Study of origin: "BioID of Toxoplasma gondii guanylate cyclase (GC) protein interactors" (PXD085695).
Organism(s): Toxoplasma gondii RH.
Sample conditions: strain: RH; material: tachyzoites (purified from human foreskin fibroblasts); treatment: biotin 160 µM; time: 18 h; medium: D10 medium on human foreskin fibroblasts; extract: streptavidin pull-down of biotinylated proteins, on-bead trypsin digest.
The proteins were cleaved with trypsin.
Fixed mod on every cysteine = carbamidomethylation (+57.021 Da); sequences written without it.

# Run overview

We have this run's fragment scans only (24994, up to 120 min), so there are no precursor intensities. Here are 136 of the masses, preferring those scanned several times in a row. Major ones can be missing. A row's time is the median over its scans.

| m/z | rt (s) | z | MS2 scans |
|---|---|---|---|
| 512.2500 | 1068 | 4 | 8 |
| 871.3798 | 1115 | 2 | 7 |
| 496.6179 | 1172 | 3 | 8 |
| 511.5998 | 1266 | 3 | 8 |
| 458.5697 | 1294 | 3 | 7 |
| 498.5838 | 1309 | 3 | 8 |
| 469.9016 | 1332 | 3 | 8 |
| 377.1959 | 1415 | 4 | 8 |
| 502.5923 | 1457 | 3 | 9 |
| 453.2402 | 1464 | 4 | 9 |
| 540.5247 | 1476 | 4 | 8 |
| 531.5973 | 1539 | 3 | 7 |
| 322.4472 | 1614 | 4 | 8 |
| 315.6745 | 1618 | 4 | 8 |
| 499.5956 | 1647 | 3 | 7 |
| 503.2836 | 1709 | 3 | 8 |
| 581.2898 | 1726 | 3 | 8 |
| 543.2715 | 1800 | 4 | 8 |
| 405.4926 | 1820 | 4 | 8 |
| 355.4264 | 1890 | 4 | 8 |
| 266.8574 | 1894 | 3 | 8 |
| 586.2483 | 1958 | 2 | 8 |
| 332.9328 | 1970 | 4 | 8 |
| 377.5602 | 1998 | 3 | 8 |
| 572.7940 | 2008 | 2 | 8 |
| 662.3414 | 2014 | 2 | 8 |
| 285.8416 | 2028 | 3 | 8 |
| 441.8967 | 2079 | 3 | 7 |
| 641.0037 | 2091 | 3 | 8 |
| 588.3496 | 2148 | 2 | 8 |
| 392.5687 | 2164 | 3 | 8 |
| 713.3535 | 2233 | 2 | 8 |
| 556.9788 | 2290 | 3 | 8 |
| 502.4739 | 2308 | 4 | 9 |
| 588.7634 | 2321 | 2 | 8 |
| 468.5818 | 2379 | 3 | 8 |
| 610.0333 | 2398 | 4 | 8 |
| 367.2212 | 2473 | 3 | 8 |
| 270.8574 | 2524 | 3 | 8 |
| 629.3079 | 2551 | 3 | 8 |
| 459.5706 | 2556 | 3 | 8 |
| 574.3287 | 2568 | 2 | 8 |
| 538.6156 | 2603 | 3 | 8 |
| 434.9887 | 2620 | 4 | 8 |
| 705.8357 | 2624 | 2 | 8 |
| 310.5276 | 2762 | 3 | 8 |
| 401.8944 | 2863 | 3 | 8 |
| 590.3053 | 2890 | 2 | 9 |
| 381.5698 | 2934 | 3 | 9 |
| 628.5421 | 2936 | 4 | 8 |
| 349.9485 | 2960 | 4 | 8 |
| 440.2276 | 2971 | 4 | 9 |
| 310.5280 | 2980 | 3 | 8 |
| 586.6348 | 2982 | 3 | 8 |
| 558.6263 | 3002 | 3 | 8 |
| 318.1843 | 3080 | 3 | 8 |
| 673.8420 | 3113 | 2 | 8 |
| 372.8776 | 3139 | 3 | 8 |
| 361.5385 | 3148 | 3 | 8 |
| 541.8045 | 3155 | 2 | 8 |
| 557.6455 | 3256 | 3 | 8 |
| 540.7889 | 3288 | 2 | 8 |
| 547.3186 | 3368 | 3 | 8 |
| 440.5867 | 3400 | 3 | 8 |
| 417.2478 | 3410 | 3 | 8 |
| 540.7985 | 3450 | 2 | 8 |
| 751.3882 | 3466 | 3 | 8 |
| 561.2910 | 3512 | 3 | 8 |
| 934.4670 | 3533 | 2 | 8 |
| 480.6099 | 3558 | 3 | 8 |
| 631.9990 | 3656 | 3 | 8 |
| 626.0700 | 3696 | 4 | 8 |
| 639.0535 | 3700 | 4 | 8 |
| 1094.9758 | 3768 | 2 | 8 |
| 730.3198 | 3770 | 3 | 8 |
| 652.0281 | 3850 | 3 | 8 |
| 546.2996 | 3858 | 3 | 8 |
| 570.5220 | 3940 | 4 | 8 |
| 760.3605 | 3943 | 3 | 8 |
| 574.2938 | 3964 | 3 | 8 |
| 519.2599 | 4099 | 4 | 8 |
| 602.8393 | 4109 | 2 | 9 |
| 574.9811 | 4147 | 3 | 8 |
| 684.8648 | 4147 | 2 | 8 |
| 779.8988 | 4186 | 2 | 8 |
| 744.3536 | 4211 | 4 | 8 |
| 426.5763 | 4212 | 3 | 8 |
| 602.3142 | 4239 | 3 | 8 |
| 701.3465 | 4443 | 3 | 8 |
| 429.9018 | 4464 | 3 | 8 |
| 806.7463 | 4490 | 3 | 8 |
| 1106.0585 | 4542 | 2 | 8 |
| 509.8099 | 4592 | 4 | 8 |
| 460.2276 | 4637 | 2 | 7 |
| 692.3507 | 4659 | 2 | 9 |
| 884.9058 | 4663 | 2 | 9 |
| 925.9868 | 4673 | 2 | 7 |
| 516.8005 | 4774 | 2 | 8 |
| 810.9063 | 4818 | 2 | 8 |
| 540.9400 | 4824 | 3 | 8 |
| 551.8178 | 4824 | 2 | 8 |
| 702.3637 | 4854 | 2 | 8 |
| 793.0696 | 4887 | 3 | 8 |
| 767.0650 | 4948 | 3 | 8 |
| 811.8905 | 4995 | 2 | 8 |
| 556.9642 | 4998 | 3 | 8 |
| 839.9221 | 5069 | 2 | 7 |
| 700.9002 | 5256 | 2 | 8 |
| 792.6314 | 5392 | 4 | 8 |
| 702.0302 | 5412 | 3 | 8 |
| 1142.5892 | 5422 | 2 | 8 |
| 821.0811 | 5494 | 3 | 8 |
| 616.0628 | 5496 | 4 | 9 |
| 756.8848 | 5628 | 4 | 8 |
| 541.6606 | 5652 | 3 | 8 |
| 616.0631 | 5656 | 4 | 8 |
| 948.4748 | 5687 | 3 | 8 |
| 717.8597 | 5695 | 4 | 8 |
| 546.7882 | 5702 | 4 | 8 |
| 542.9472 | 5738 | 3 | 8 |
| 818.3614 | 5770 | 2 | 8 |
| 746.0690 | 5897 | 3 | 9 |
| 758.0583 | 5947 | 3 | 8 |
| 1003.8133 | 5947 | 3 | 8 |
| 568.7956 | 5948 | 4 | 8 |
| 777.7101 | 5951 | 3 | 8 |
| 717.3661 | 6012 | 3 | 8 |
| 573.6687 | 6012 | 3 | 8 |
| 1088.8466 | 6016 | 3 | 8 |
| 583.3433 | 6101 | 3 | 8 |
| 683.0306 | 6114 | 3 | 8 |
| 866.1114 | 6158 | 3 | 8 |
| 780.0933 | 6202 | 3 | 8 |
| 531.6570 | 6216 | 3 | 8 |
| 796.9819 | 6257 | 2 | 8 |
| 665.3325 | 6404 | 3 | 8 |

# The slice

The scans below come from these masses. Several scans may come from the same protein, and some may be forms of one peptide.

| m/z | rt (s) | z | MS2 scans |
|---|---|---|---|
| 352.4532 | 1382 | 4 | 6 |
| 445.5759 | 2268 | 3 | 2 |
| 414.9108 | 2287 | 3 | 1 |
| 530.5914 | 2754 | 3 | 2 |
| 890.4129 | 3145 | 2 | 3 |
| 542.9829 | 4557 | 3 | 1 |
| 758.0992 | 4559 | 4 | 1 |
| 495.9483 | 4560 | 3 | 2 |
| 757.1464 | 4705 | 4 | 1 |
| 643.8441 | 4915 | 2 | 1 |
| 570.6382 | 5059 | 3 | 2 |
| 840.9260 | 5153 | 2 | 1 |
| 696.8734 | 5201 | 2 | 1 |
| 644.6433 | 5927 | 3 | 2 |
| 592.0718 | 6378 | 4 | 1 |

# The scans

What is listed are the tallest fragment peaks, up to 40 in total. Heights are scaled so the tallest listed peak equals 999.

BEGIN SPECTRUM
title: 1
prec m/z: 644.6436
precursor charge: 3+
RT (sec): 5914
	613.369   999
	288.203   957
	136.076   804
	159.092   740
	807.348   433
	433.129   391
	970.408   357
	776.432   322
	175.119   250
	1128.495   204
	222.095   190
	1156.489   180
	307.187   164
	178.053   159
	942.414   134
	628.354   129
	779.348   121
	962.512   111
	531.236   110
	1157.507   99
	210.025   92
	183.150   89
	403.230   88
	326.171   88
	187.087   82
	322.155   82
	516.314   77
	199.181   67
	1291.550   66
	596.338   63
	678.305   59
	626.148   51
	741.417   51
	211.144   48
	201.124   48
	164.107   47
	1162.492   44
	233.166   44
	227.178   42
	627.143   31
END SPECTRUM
Ion assignments:
ion	m/z
imm. Y	136.076
imm. W	159.092
y_1	175.119
int. PL-CO	183.150
int. PL	211.144
y_2	288.203
y_5²⁺	307.187
int. PLD	326.171
y_3	403.230
y_4	516.314
b_4	531.236
y_5-NH3	596.338
y_5	613.369
b_5	678.305
y_6	776.432
a_6	779.348
b_6	807.348
a_7	942.414
y_7	962.512
b_7	970.408
a_8	1128.495
b_8	1156.489
Leading candidate: MRNEFEYWYPLDLR
How sure: 99%
Protein: leucine--tRNA ligase (TGVEG_292080, V4ZJI5)

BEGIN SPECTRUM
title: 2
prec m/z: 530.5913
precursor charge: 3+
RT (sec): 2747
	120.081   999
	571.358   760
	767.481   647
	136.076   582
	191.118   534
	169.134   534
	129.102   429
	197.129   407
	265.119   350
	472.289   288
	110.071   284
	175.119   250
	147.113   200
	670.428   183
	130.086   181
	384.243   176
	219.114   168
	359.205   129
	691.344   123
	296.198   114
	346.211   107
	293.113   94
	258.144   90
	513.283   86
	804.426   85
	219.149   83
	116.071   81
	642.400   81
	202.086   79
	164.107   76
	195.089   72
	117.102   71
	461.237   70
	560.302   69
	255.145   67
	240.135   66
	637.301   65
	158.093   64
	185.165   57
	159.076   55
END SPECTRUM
Ion assignments:
ion	m/z
imm. H	110.071
imm. F	120.081
y_1-H2O	129.102
y_1-NH3	130.086
y_1	147.113
a_2	191.118
b_2	219.114
y_2-NH3	258.144
y_3	346.211
y_4	461.237
y_5	560.302
y_6	691.344
y_7	804.426
Leading candidate: AFVCNGHIMVDAQK
How sure: 99%
Protein: leucine--tRNA ligase (TGVEG_292080, V4ZJI5)

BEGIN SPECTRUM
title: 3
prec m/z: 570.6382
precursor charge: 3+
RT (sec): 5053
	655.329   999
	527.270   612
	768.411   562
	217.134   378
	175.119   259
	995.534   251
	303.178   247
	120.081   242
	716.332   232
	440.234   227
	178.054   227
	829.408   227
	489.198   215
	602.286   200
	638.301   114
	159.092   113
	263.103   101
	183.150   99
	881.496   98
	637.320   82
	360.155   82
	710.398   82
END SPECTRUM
Ion assignments:
ion	m/z
imm. F	120.081
y_1	175.119
a_2	183.150
int. FD	263.103
y_2	303.178
int. PFD	360.155
y_3	440.234
int. PFDE	489.198
y_4	527.270
b_5	602.286
y_5-H2O	637.320
y_5-NH3	638.301
y_5	655.329
y_6	768.411
b_7	829.408
y_7	881.496
y_8	995.534
Leading candidate: LPFDELNLLQSHQR
How sure: 99%
Protein: leucine--tRNA ligase (TGVEG_292080, V4ZJI5)

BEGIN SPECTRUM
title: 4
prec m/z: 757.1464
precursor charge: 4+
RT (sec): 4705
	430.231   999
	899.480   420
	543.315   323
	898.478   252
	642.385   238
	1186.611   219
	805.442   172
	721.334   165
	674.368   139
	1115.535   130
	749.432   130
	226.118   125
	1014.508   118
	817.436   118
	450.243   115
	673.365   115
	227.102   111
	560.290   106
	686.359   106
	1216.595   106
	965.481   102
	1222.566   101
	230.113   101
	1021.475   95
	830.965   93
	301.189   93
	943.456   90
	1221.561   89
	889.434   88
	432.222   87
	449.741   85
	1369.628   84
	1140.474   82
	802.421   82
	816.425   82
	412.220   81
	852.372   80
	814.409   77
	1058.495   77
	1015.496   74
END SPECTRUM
Ion assignments:
ion	m/z
int. PE	227.102
int. QT	230.113
y_4-H2O	412.220
y_4	430.231
y_5	543.315
y_6	642.385
b_14²⁺	749.432
y_7	805.442
b_15²⁺	830.965
b_24³⁺	898.478
y_8	965.481
Leading candidate: KVSLVAATLRPETMYGQTNCYVLPEGK
How sure: 90%
Protein: leucine--tRNA ligase (TGVEG_292080, V4ZJI5)
Looks chimeric with: LALTTAEYLAYER (2+, m/z 757.40): y_6 814.409, y_7 943.456, y_9 1115.535, y_10 1216.595

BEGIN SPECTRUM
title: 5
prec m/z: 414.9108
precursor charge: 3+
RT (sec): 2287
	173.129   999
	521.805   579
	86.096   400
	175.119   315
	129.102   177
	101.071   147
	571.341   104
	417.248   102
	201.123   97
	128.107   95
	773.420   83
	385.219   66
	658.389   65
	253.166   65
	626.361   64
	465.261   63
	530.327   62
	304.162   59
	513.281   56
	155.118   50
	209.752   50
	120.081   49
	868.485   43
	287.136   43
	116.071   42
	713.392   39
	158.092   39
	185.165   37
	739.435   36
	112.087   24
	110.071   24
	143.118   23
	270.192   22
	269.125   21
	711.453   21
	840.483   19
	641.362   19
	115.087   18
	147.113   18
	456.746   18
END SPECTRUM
Ion assignments:
ion	m/z
imm. L/I	86.096
imm. Q	101.071
imm. R-NH3	112.087
y_1-NH3	158.092
a_2	173.129
y_1	175.119
b_2	201.123
int. IR	270.192
y_2-NH3	287.136
y_2	304.162
int. IRD	385.219
y_3	417.248
y_7-NH3²⁺	456.746
y_7²⁺	465.261
y_8-NH3²⁺	513.281
y_8²⁺	521.805
y_4	530.327
y_9²⁺	571.341
y_5-NH3	641.362
y_5	658.389
b_6	713.392
y_6	773.420
Leading candidate: TVIRDQLIER
How sure: 99%
Protein: leucine--tRNA ligase (TGVEG_292080, V4ZJI5)

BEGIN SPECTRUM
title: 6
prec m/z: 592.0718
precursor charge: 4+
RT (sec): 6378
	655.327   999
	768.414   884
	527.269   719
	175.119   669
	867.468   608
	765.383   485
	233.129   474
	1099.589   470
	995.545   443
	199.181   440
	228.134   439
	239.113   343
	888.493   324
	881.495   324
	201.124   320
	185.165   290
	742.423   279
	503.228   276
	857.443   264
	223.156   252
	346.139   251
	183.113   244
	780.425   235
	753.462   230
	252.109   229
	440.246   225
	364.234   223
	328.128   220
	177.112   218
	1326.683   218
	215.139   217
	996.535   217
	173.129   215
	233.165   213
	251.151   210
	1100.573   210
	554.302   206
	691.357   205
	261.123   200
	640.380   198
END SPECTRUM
Against scan 3, this peptide measures about 655.37 Da heavier. The peaks in common include that scan's y_1, y_4, y_5, y_6, y_7 and y_8.
Ion assignments:
ion	m/z
y_1	175.119
y_4	527.269
y_5	655.327
y_6	768.414
y_7	881.495
y_8	995.545
Leading candidate: SALDLRLPFDELNLLQSHQR
How sure: 90%
Protein: leucine--tRNA ligase (TGVEG_292080, V4ZJI5)

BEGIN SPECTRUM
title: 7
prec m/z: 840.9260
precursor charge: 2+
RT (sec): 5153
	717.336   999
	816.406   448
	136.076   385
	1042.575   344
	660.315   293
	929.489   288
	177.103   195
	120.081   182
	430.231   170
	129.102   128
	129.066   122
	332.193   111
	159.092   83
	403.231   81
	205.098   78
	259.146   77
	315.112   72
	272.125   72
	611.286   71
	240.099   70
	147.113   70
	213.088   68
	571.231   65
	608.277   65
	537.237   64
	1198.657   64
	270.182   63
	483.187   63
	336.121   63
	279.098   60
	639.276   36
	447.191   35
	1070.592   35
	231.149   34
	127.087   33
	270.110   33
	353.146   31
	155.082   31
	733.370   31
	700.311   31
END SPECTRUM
Ion assignments:
ion	m/z
imm. F	120.081
int. GP-CO	127.087
int. AG	129.066
y_1-H2O	129.102
imm. Y	136.076
y_1	147.113
int. GP	155.082
a_2	177.103
b_2	205.098
int. GVL	270.182
int. DGV	272.125
int. YD	279.098
int. GPC	315.112
y_3	332.193
int. YDG	336.121
y_4	403.231
b_4	483.187
a_6	611.286
b_6	639.276
y_6	660.315
y_7-NH3	700.311
y_7	717.336
y_8	816.406
y_9	929.489
y_10	1042.575
y_12	1198.657
Leading candidate: GFYDGVLLVGPCAGQK
How sure: 99%
Protein: leucine--tRNA ligase (TGVEG_292080, V4ZJI5)

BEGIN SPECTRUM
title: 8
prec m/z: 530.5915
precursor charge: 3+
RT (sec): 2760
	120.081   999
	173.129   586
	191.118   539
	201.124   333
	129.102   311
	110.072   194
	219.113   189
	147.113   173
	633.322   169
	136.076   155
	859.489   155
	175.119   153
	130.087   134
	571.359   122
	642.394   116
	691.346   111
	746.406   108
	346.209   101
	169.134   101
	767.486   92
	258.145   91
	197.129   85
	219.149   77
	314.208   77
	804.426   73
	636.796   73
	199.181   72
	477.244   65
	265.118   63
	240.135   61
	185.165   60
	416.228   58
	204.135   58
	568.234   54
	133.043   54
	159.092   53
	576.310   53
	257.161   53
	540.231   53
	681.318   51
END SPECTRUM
The same precursor as scan 2 and at about the same time. The peaks in common include that scan's b_2, y_1, y_3, y_6 and y_7.
Ion assignments:
ion	m/z
imm. H	110.072
imm. F	120.081
y_1-H2O	129.102
y_1-NH3	130.087
imm. C(cam)	133.043
y_1	147.113
a_2	191.118
b_2	219.113
y_2-H2O	257.161
y_2-NH3	258.145
y_3	346.209
y_11²⁺	636.796
y_6	691.346
y_7	804.426
Leading candidate: AFVCNGHIMVDAQK
How sure: 90%
Protein: leucine--tRNA ligase (TGVEG_292080, V4ZJI5)
Looks chimeric with: TVLLGDASVGK (2+, m/z 530.31): b_2 201.124, y_2 204.135, b_3 314.208, y_7 633.322, y_8 746.406, y_9 859.489

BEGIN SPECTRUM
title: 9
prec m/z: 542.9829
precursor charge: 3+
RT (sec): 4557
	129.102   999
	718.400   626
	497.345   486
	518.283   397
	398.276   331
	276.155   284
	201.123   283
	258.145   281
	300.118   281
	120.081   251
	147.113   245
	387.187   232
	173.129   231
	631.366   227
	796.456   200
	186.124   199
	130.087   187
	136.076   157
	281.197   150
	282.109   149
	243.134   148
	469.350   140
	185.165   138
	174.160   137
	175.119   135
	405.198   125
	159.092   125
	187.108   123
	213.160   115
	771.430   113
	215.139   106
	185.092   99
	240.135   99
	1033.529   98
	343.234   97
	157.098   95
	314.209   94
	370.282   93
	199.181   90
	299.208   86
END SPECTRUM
Ion assignments:
ion	m/z
y_1-H2O	129.102
y_1-NH3	130.087
y_1	147.113
int. PS-CO	157.098
int. IS-CO	173.129
int. PS	185.092
int. LV-CO	185.165
b_2	186.124
int. IS	201.123
int. LV	213.160
int. LE-CO	215.139
int. LE	243.134
y_2-H2O	258.145
y_2	276.155
b_3-H2O	281.197
int. PSD-H2O	282.109
b_3	299.208
int. PSD	300.118
int. ISL	314.209
a_4	370.282
y_3-H2O	387.187
b_4	398.276
y_3	405.198
a_5	469.350
b_5	497.345
y_4	518.283
y_5	631.366
y_6	718.400
b_8	796.456
Leading candidate: GKLVVPSDISLLEEK
How sure: 99%
Protein: Integral membrane protein, DUF56 family protein,putative (BN1205_101020, A0A125YV32)

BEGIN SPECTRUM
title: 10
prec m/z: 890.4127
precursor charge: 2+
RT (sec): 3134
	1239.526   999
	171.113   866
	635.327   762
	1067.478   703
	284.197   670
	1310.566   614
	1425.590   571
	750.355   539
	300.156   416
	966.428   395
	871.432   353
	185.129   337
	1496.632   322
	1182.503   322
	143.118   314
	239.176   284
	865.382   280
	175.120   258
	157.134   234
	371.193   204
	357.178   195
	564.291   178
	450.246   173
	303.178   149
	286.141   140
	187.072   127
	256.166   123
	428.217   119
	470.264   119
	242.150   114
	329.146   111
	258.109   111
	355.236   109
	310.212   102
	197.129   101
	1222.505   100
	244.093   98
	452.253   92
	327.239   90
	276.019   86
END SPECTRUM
Ion assignments:
ion	m/z
a_2	143.118
int. AL-CO	157.134
b_2	171.113
y_1	175.120
int. AL	185.129
int. AD	187.072
int. DAG	244.093
int. ALA	256.166
int. ADA	258.109
b_3	284.197
int. LAD	300.156
y_2	303.178
a_4	327.239
b_4	355.236
int. ALAD	371.193
y_3	450.246
b_5-H2O	452.253
b_5	470.264
y_4	564.291
y_5	635.327
y_6	750.355
y_7	865.382
y_8	966.428
y_9	1067.478
y_10	1182.503
y_11-NH3	1222.505
y_11	1239.526
y_12	1310.566
y_13	1425.590
y_14	1496.632
Leading candidate: VALADAGDTTDDANFQR
How sure: 99%
Protein: leucine--tRNA ligase (TGVEG_292080, V4ZJI5)

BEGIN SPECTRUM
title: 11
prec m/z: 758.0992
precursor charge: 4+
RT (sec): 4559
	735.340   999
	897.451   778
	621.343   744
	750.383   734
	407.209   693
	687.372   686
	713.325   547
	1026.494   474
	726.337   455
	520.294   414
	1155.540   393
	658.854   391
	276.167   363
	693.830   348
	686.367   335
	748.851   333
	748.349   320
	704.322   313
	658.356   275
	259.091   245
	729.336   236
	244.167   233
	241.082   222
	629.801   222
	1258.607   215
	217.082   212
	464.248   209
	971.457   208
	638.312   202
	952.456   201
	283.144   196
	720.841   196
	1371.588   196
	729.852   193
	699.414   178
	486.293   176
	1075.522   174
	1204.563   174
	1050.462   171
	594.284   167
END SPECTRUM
Ion assignments:
ion	m/z
int. ES	217.082
int. EE-H2O	241.082
int. EE	259.091
y_2	276.167
y_3	407.209
y_4	520.294
b_12²⁺	594.284
y_5	621.343
b_13²⁺	629.801
b_14²⁺	693.830
b_15-NH3²⁺	720.841
y_6	750.383
y_7	897.451
y_8	1026.494
y_9	1155.540
b_13	1258.607
Leading candidate: KSLDKAEEGDGGAQAAESEEEFETLMTR with an M+1 precursor
How sure: 90%
Protein: leucine--tRNA ligase (TGVEG_292080, V4ZJI5)

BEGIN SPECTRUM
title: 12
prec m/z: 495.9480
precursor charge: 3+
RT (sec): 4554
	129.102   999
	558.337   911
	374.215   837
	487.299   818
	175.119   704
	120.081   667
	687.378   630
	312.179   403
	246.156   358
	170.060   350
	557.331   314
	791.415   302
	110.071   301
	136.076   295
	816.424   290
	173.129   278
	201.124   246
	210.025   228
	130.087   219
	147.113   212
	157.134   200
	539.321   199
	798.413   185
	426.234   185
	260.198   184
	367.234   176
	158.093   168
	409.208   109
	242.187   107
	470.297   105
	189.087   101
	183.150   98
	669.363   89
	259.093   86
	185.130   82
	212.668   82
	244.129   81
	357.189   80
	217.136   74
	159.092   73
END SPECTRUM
Ion assignments:
ion	m/z
int. AI-CO	157.134
y_1-NH3	158.093
int. LS-CO	173.129
y_1	175.119
int. AI	185.130
int. LS	201.124
int. KL	242.187
b_2	244.129
y_2	246.156
int. EE	259.093
y_3-NH3	357.189
y_3	374.215
b_4	470.297
y_4	487.299
b_5-H2O	539.321
b_5	557.331
y_5	558.337
y_6-H2O	669.363
y_6	687.378
y_7-H2O	798.413
y_7	816.424
Leading candidate: DKLLSIEEAIQAR
How sure: 98%
Protein: leucine--tRNA ligase (TGVEG_292080, V4ZJI5)

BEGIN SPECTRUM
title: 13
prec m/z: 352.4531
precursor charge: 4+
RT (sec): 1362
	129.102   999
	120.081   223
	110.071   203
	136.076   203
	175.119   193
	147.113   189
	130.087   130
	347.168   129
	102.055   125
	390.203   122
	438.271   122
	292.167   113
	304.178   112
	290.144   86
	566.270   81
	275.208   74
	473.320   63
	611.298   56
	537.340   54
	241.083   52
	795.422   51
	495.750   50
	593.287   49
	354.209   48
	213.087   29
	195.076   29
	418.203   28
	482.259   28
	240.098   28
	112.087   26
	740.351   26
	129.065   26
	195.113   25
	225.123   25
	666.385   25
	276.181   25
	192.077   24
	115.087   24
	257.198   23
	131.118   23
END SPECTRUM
Ion assignments:
ion	m/z
imm. E	102.055
y_1-H2O	129.102
y_1-NH3	130.087
imm. Y	136.076
y_1	147.113
b_2-NH3	225.123
y_2-H2O	257.198
y_2	275.208
y_9⁴⁺	292.167
y_3	438.271
y_4	537.340
y_5	666.385
y_6	795.422
Leading candidate: LQEIKEEVYKK
How sure: 99%
Protein: leucine--tRNA ligase (TGVEG_292080, V4ZJI5)

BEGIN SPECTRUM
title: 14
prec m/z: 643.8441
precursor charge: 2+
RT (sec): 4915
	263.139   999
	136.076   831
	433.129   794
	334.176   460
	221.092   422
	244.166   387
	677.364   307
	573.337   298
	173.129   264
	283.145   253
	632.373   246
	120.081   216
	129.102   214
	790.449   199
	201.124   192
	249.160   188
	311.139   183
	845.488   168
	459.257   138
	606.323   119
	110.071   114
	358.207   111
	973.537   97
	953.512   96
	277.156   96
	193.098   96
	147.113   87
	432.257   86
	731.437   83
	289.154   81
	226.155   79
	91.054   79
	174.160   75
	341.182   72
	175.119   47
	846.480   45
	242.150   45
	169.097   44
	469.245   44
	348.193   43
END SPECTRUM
Ion assignments:
ion	m/z
imm. F	120.081
y_1-H2O	129.102
imm. Y	136.076
y_1	147.113
a_2	193.098
b_2	221.092
y_2-H2O	226.155
y_2	244.166
int. LY-CO	249.160
int. LY	277.156
b_3	334.176
y_3-NH3	341.182
int. YLA	348.193
y_3	358.207
y_4	459.257
y_5	606.323
y_6	677.364
y_7	790.449
y_8	953.512
Leading candidate: YGLYLAFTNPK
How sure: 99%
Protein: leucine--tRNA ligase (TGVEG_292080, V4ZJI5)

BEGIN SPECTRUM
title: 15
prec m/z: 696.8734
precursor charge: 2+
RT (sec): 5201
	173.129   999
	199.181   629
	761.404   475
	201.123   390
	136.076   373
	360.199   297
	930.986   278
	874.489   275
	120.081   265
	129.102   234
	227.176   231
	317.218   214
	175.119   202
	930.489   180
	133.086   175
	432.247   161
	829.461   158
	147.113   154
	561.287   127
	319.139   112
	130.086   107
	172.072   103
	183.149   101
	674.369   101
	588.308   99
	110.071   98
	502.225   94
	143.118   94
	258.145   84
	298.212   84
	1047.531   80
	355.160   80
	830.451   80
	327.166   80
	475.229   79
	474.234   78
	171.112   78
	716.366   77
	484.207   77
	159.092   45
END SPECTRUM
Ion assignments:
ion	m/z
imm. F	120.081
y_1-H2O	129.102
y_1-NH3	130.086
int. LG-CO	143.118
y_1	147.113
int. LG	171.112
int. GN	172.072
a_2	173.129
b_2	201.123
b_3	258.145
y_3	317.218
int. GNF	319.139
b_4-NH3	355.160
y_4	432.247
b_5-NH3	502.225
y_5	561.287
y_11-NH3²⁺	588.308
y_6	674.369
y_7	761.404
y_8	874.489
Leading candidate: SLGNFISIEDGIK
How sure: 99%
Protein: leucine--tRNA ligase (TGVEG_292080, V4ZJI5)

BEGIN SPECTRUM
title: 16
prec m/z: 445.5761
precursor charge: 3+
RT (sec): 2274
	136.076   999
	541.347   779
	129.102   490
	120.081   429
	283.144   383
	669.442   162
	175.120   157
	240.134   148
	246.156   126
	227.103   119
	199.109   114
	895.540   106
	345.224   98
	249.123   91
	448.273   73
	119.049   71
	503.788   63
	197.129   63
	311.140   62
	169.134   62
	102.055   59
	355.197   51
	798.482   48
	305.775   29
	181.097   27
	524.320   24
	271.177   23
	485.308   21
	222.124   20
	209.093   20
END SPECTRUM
Ion assignments:
ion	m/z
imm. E	102.055
imm. F	120.081
imm. Y	136.076
int. PV-CO	169.134
y_1	175.120
int. PV	197.129
int. EP-CO	199.109
int. EP-H2O	209.093
int. EP	227.103
y_2	246.156
y_5²⁺	271.177
a_2	283.144
b_2	311.140
y_3	345.224
int. PEK	355.197
y_8²⁺	448.273
y_9-H2O²⁺	503.788
y_5-NH3	524.320
y_5	541.347
y_6	669.442
y_7	798.482
y_8	895.540
Leading candidate: YFEPEKPVVAR
How sure: 99%
Protein: leucine--tRNA ligase (TGVEG_292080, V4ZJI5)

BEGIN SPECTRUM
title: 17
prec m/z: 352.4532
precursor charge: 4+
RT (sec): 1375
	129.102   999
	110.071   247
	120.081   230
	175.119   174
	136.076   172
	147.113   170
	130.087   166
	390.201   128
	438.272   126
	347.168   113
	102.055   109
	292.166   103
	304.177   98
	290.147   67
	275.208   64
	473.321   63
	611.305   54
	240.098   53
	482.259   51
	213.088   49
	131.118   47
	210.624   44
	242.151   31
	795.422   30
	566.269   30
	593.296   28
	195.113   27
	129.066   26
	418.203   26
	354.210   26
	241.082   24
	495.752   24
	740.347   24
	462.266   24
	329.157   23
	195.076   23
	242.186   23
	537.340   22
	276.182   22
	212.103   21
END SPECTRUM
Same precursor as scan 13 and at about the same time. Shared peaks include scan 13's y_1, y_2, y_3, y_4, y_6 and y_9⁴⁺.
Ion assignments:
ion	m/z
imm. E	102.055
y_1-H2O	129.102
y_1-NH3	130.087
imm. Y	136.076
y_1	147.113
b_2	242.151
y_2	275.208
y_9⁴⁺	292.166
y_3	438.272
y_7²⁺	462.266
y_4	537.340
y_6	795.422
Leading candidate: LQEIKEEVYKK
How sure: 99%
Protein: leucine--tRNA ligase (TGVEG_292080, V4ZJI5)

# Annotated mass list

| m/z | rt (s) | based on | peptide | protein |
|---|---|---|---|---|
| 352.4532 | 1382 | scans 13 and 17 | LQEIKEEVYKK | leucine--tRNA ligase (V4ZJI5) |
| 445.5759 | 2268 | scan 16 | YFEPEKPVVAR | leucine--tRNA ligase (V4ZJI5) |
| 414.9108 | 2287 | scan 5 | TVIRDQLIER | leucine--tRNA ligase (V4ZJI5) |
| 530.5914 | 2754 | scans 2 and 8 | AFVCNGHIMVDAQK | leucine--tRNA ligase (V4ZJI5) |
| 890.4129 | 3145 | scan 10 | VALADAGDTTDDANFQR | leucine--tRNA ligase (V4ZJI5) |
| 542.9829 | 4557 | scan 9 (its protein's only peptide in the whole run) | GKLVVPSDISLLEEK | Integral membrane protein, DUF56 family protein,putative (A0A125YV32) (rests on one peptide) |
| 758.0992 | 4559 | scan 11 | KSLDKAEEGDGGAQAAESEEEFETLMTR with an M+1 precursor | leucine--tRNA ligase (V4ZJI5) |
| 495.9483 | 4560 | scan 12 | DKLLSIEEAIQAR | leucine--tRNA ligase (V4ZJI5) |
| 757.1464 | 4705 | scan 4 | KVSLVAATLRPETMYGQTNCYVLPEGK | leucine--tRNA ligase (V4ZJI5) |
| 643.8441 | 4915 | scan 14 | YGLYLAFTNPK | leucine--tRNA ligase (V4ZJI5) |
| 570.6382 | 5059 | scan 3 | LPFDELNLLQSHQR | leucine--tRNA ligase (V4ZJI5) |
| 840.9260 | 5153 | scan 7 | GFYDGVLLVGPCAGQK | leucine--tRNA ligase (V4ZJI5) |
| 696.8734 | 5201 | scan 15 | SLGNFISIEDGIK | leucine--tRNA ligase (V4ZJI5) |
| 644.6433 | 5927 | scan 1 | MRNEFEYWYPLDLR | leucine--tRNA ligase (V4ZJI5) |
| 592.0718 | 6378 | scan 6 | SALDLRLPFDELNLLQSHQR | leucine--tRNA ligase (V4ZJI5) |

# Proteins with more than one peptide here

- Scans 1, 2, 3, 4, 5, 6, 7, 8, 10, 11, 12, 13, 14, 15, 16 and 17: 14 peptides of leucine--tRNA ligase (TGVEG_292080, V4ZJI5). These scans cover residues 114-126, 408-473, 629-655, 661-670, 676-686, 834-847, 879-892, 896-908, 917-933 and 1199-1218 of its 1261 residues.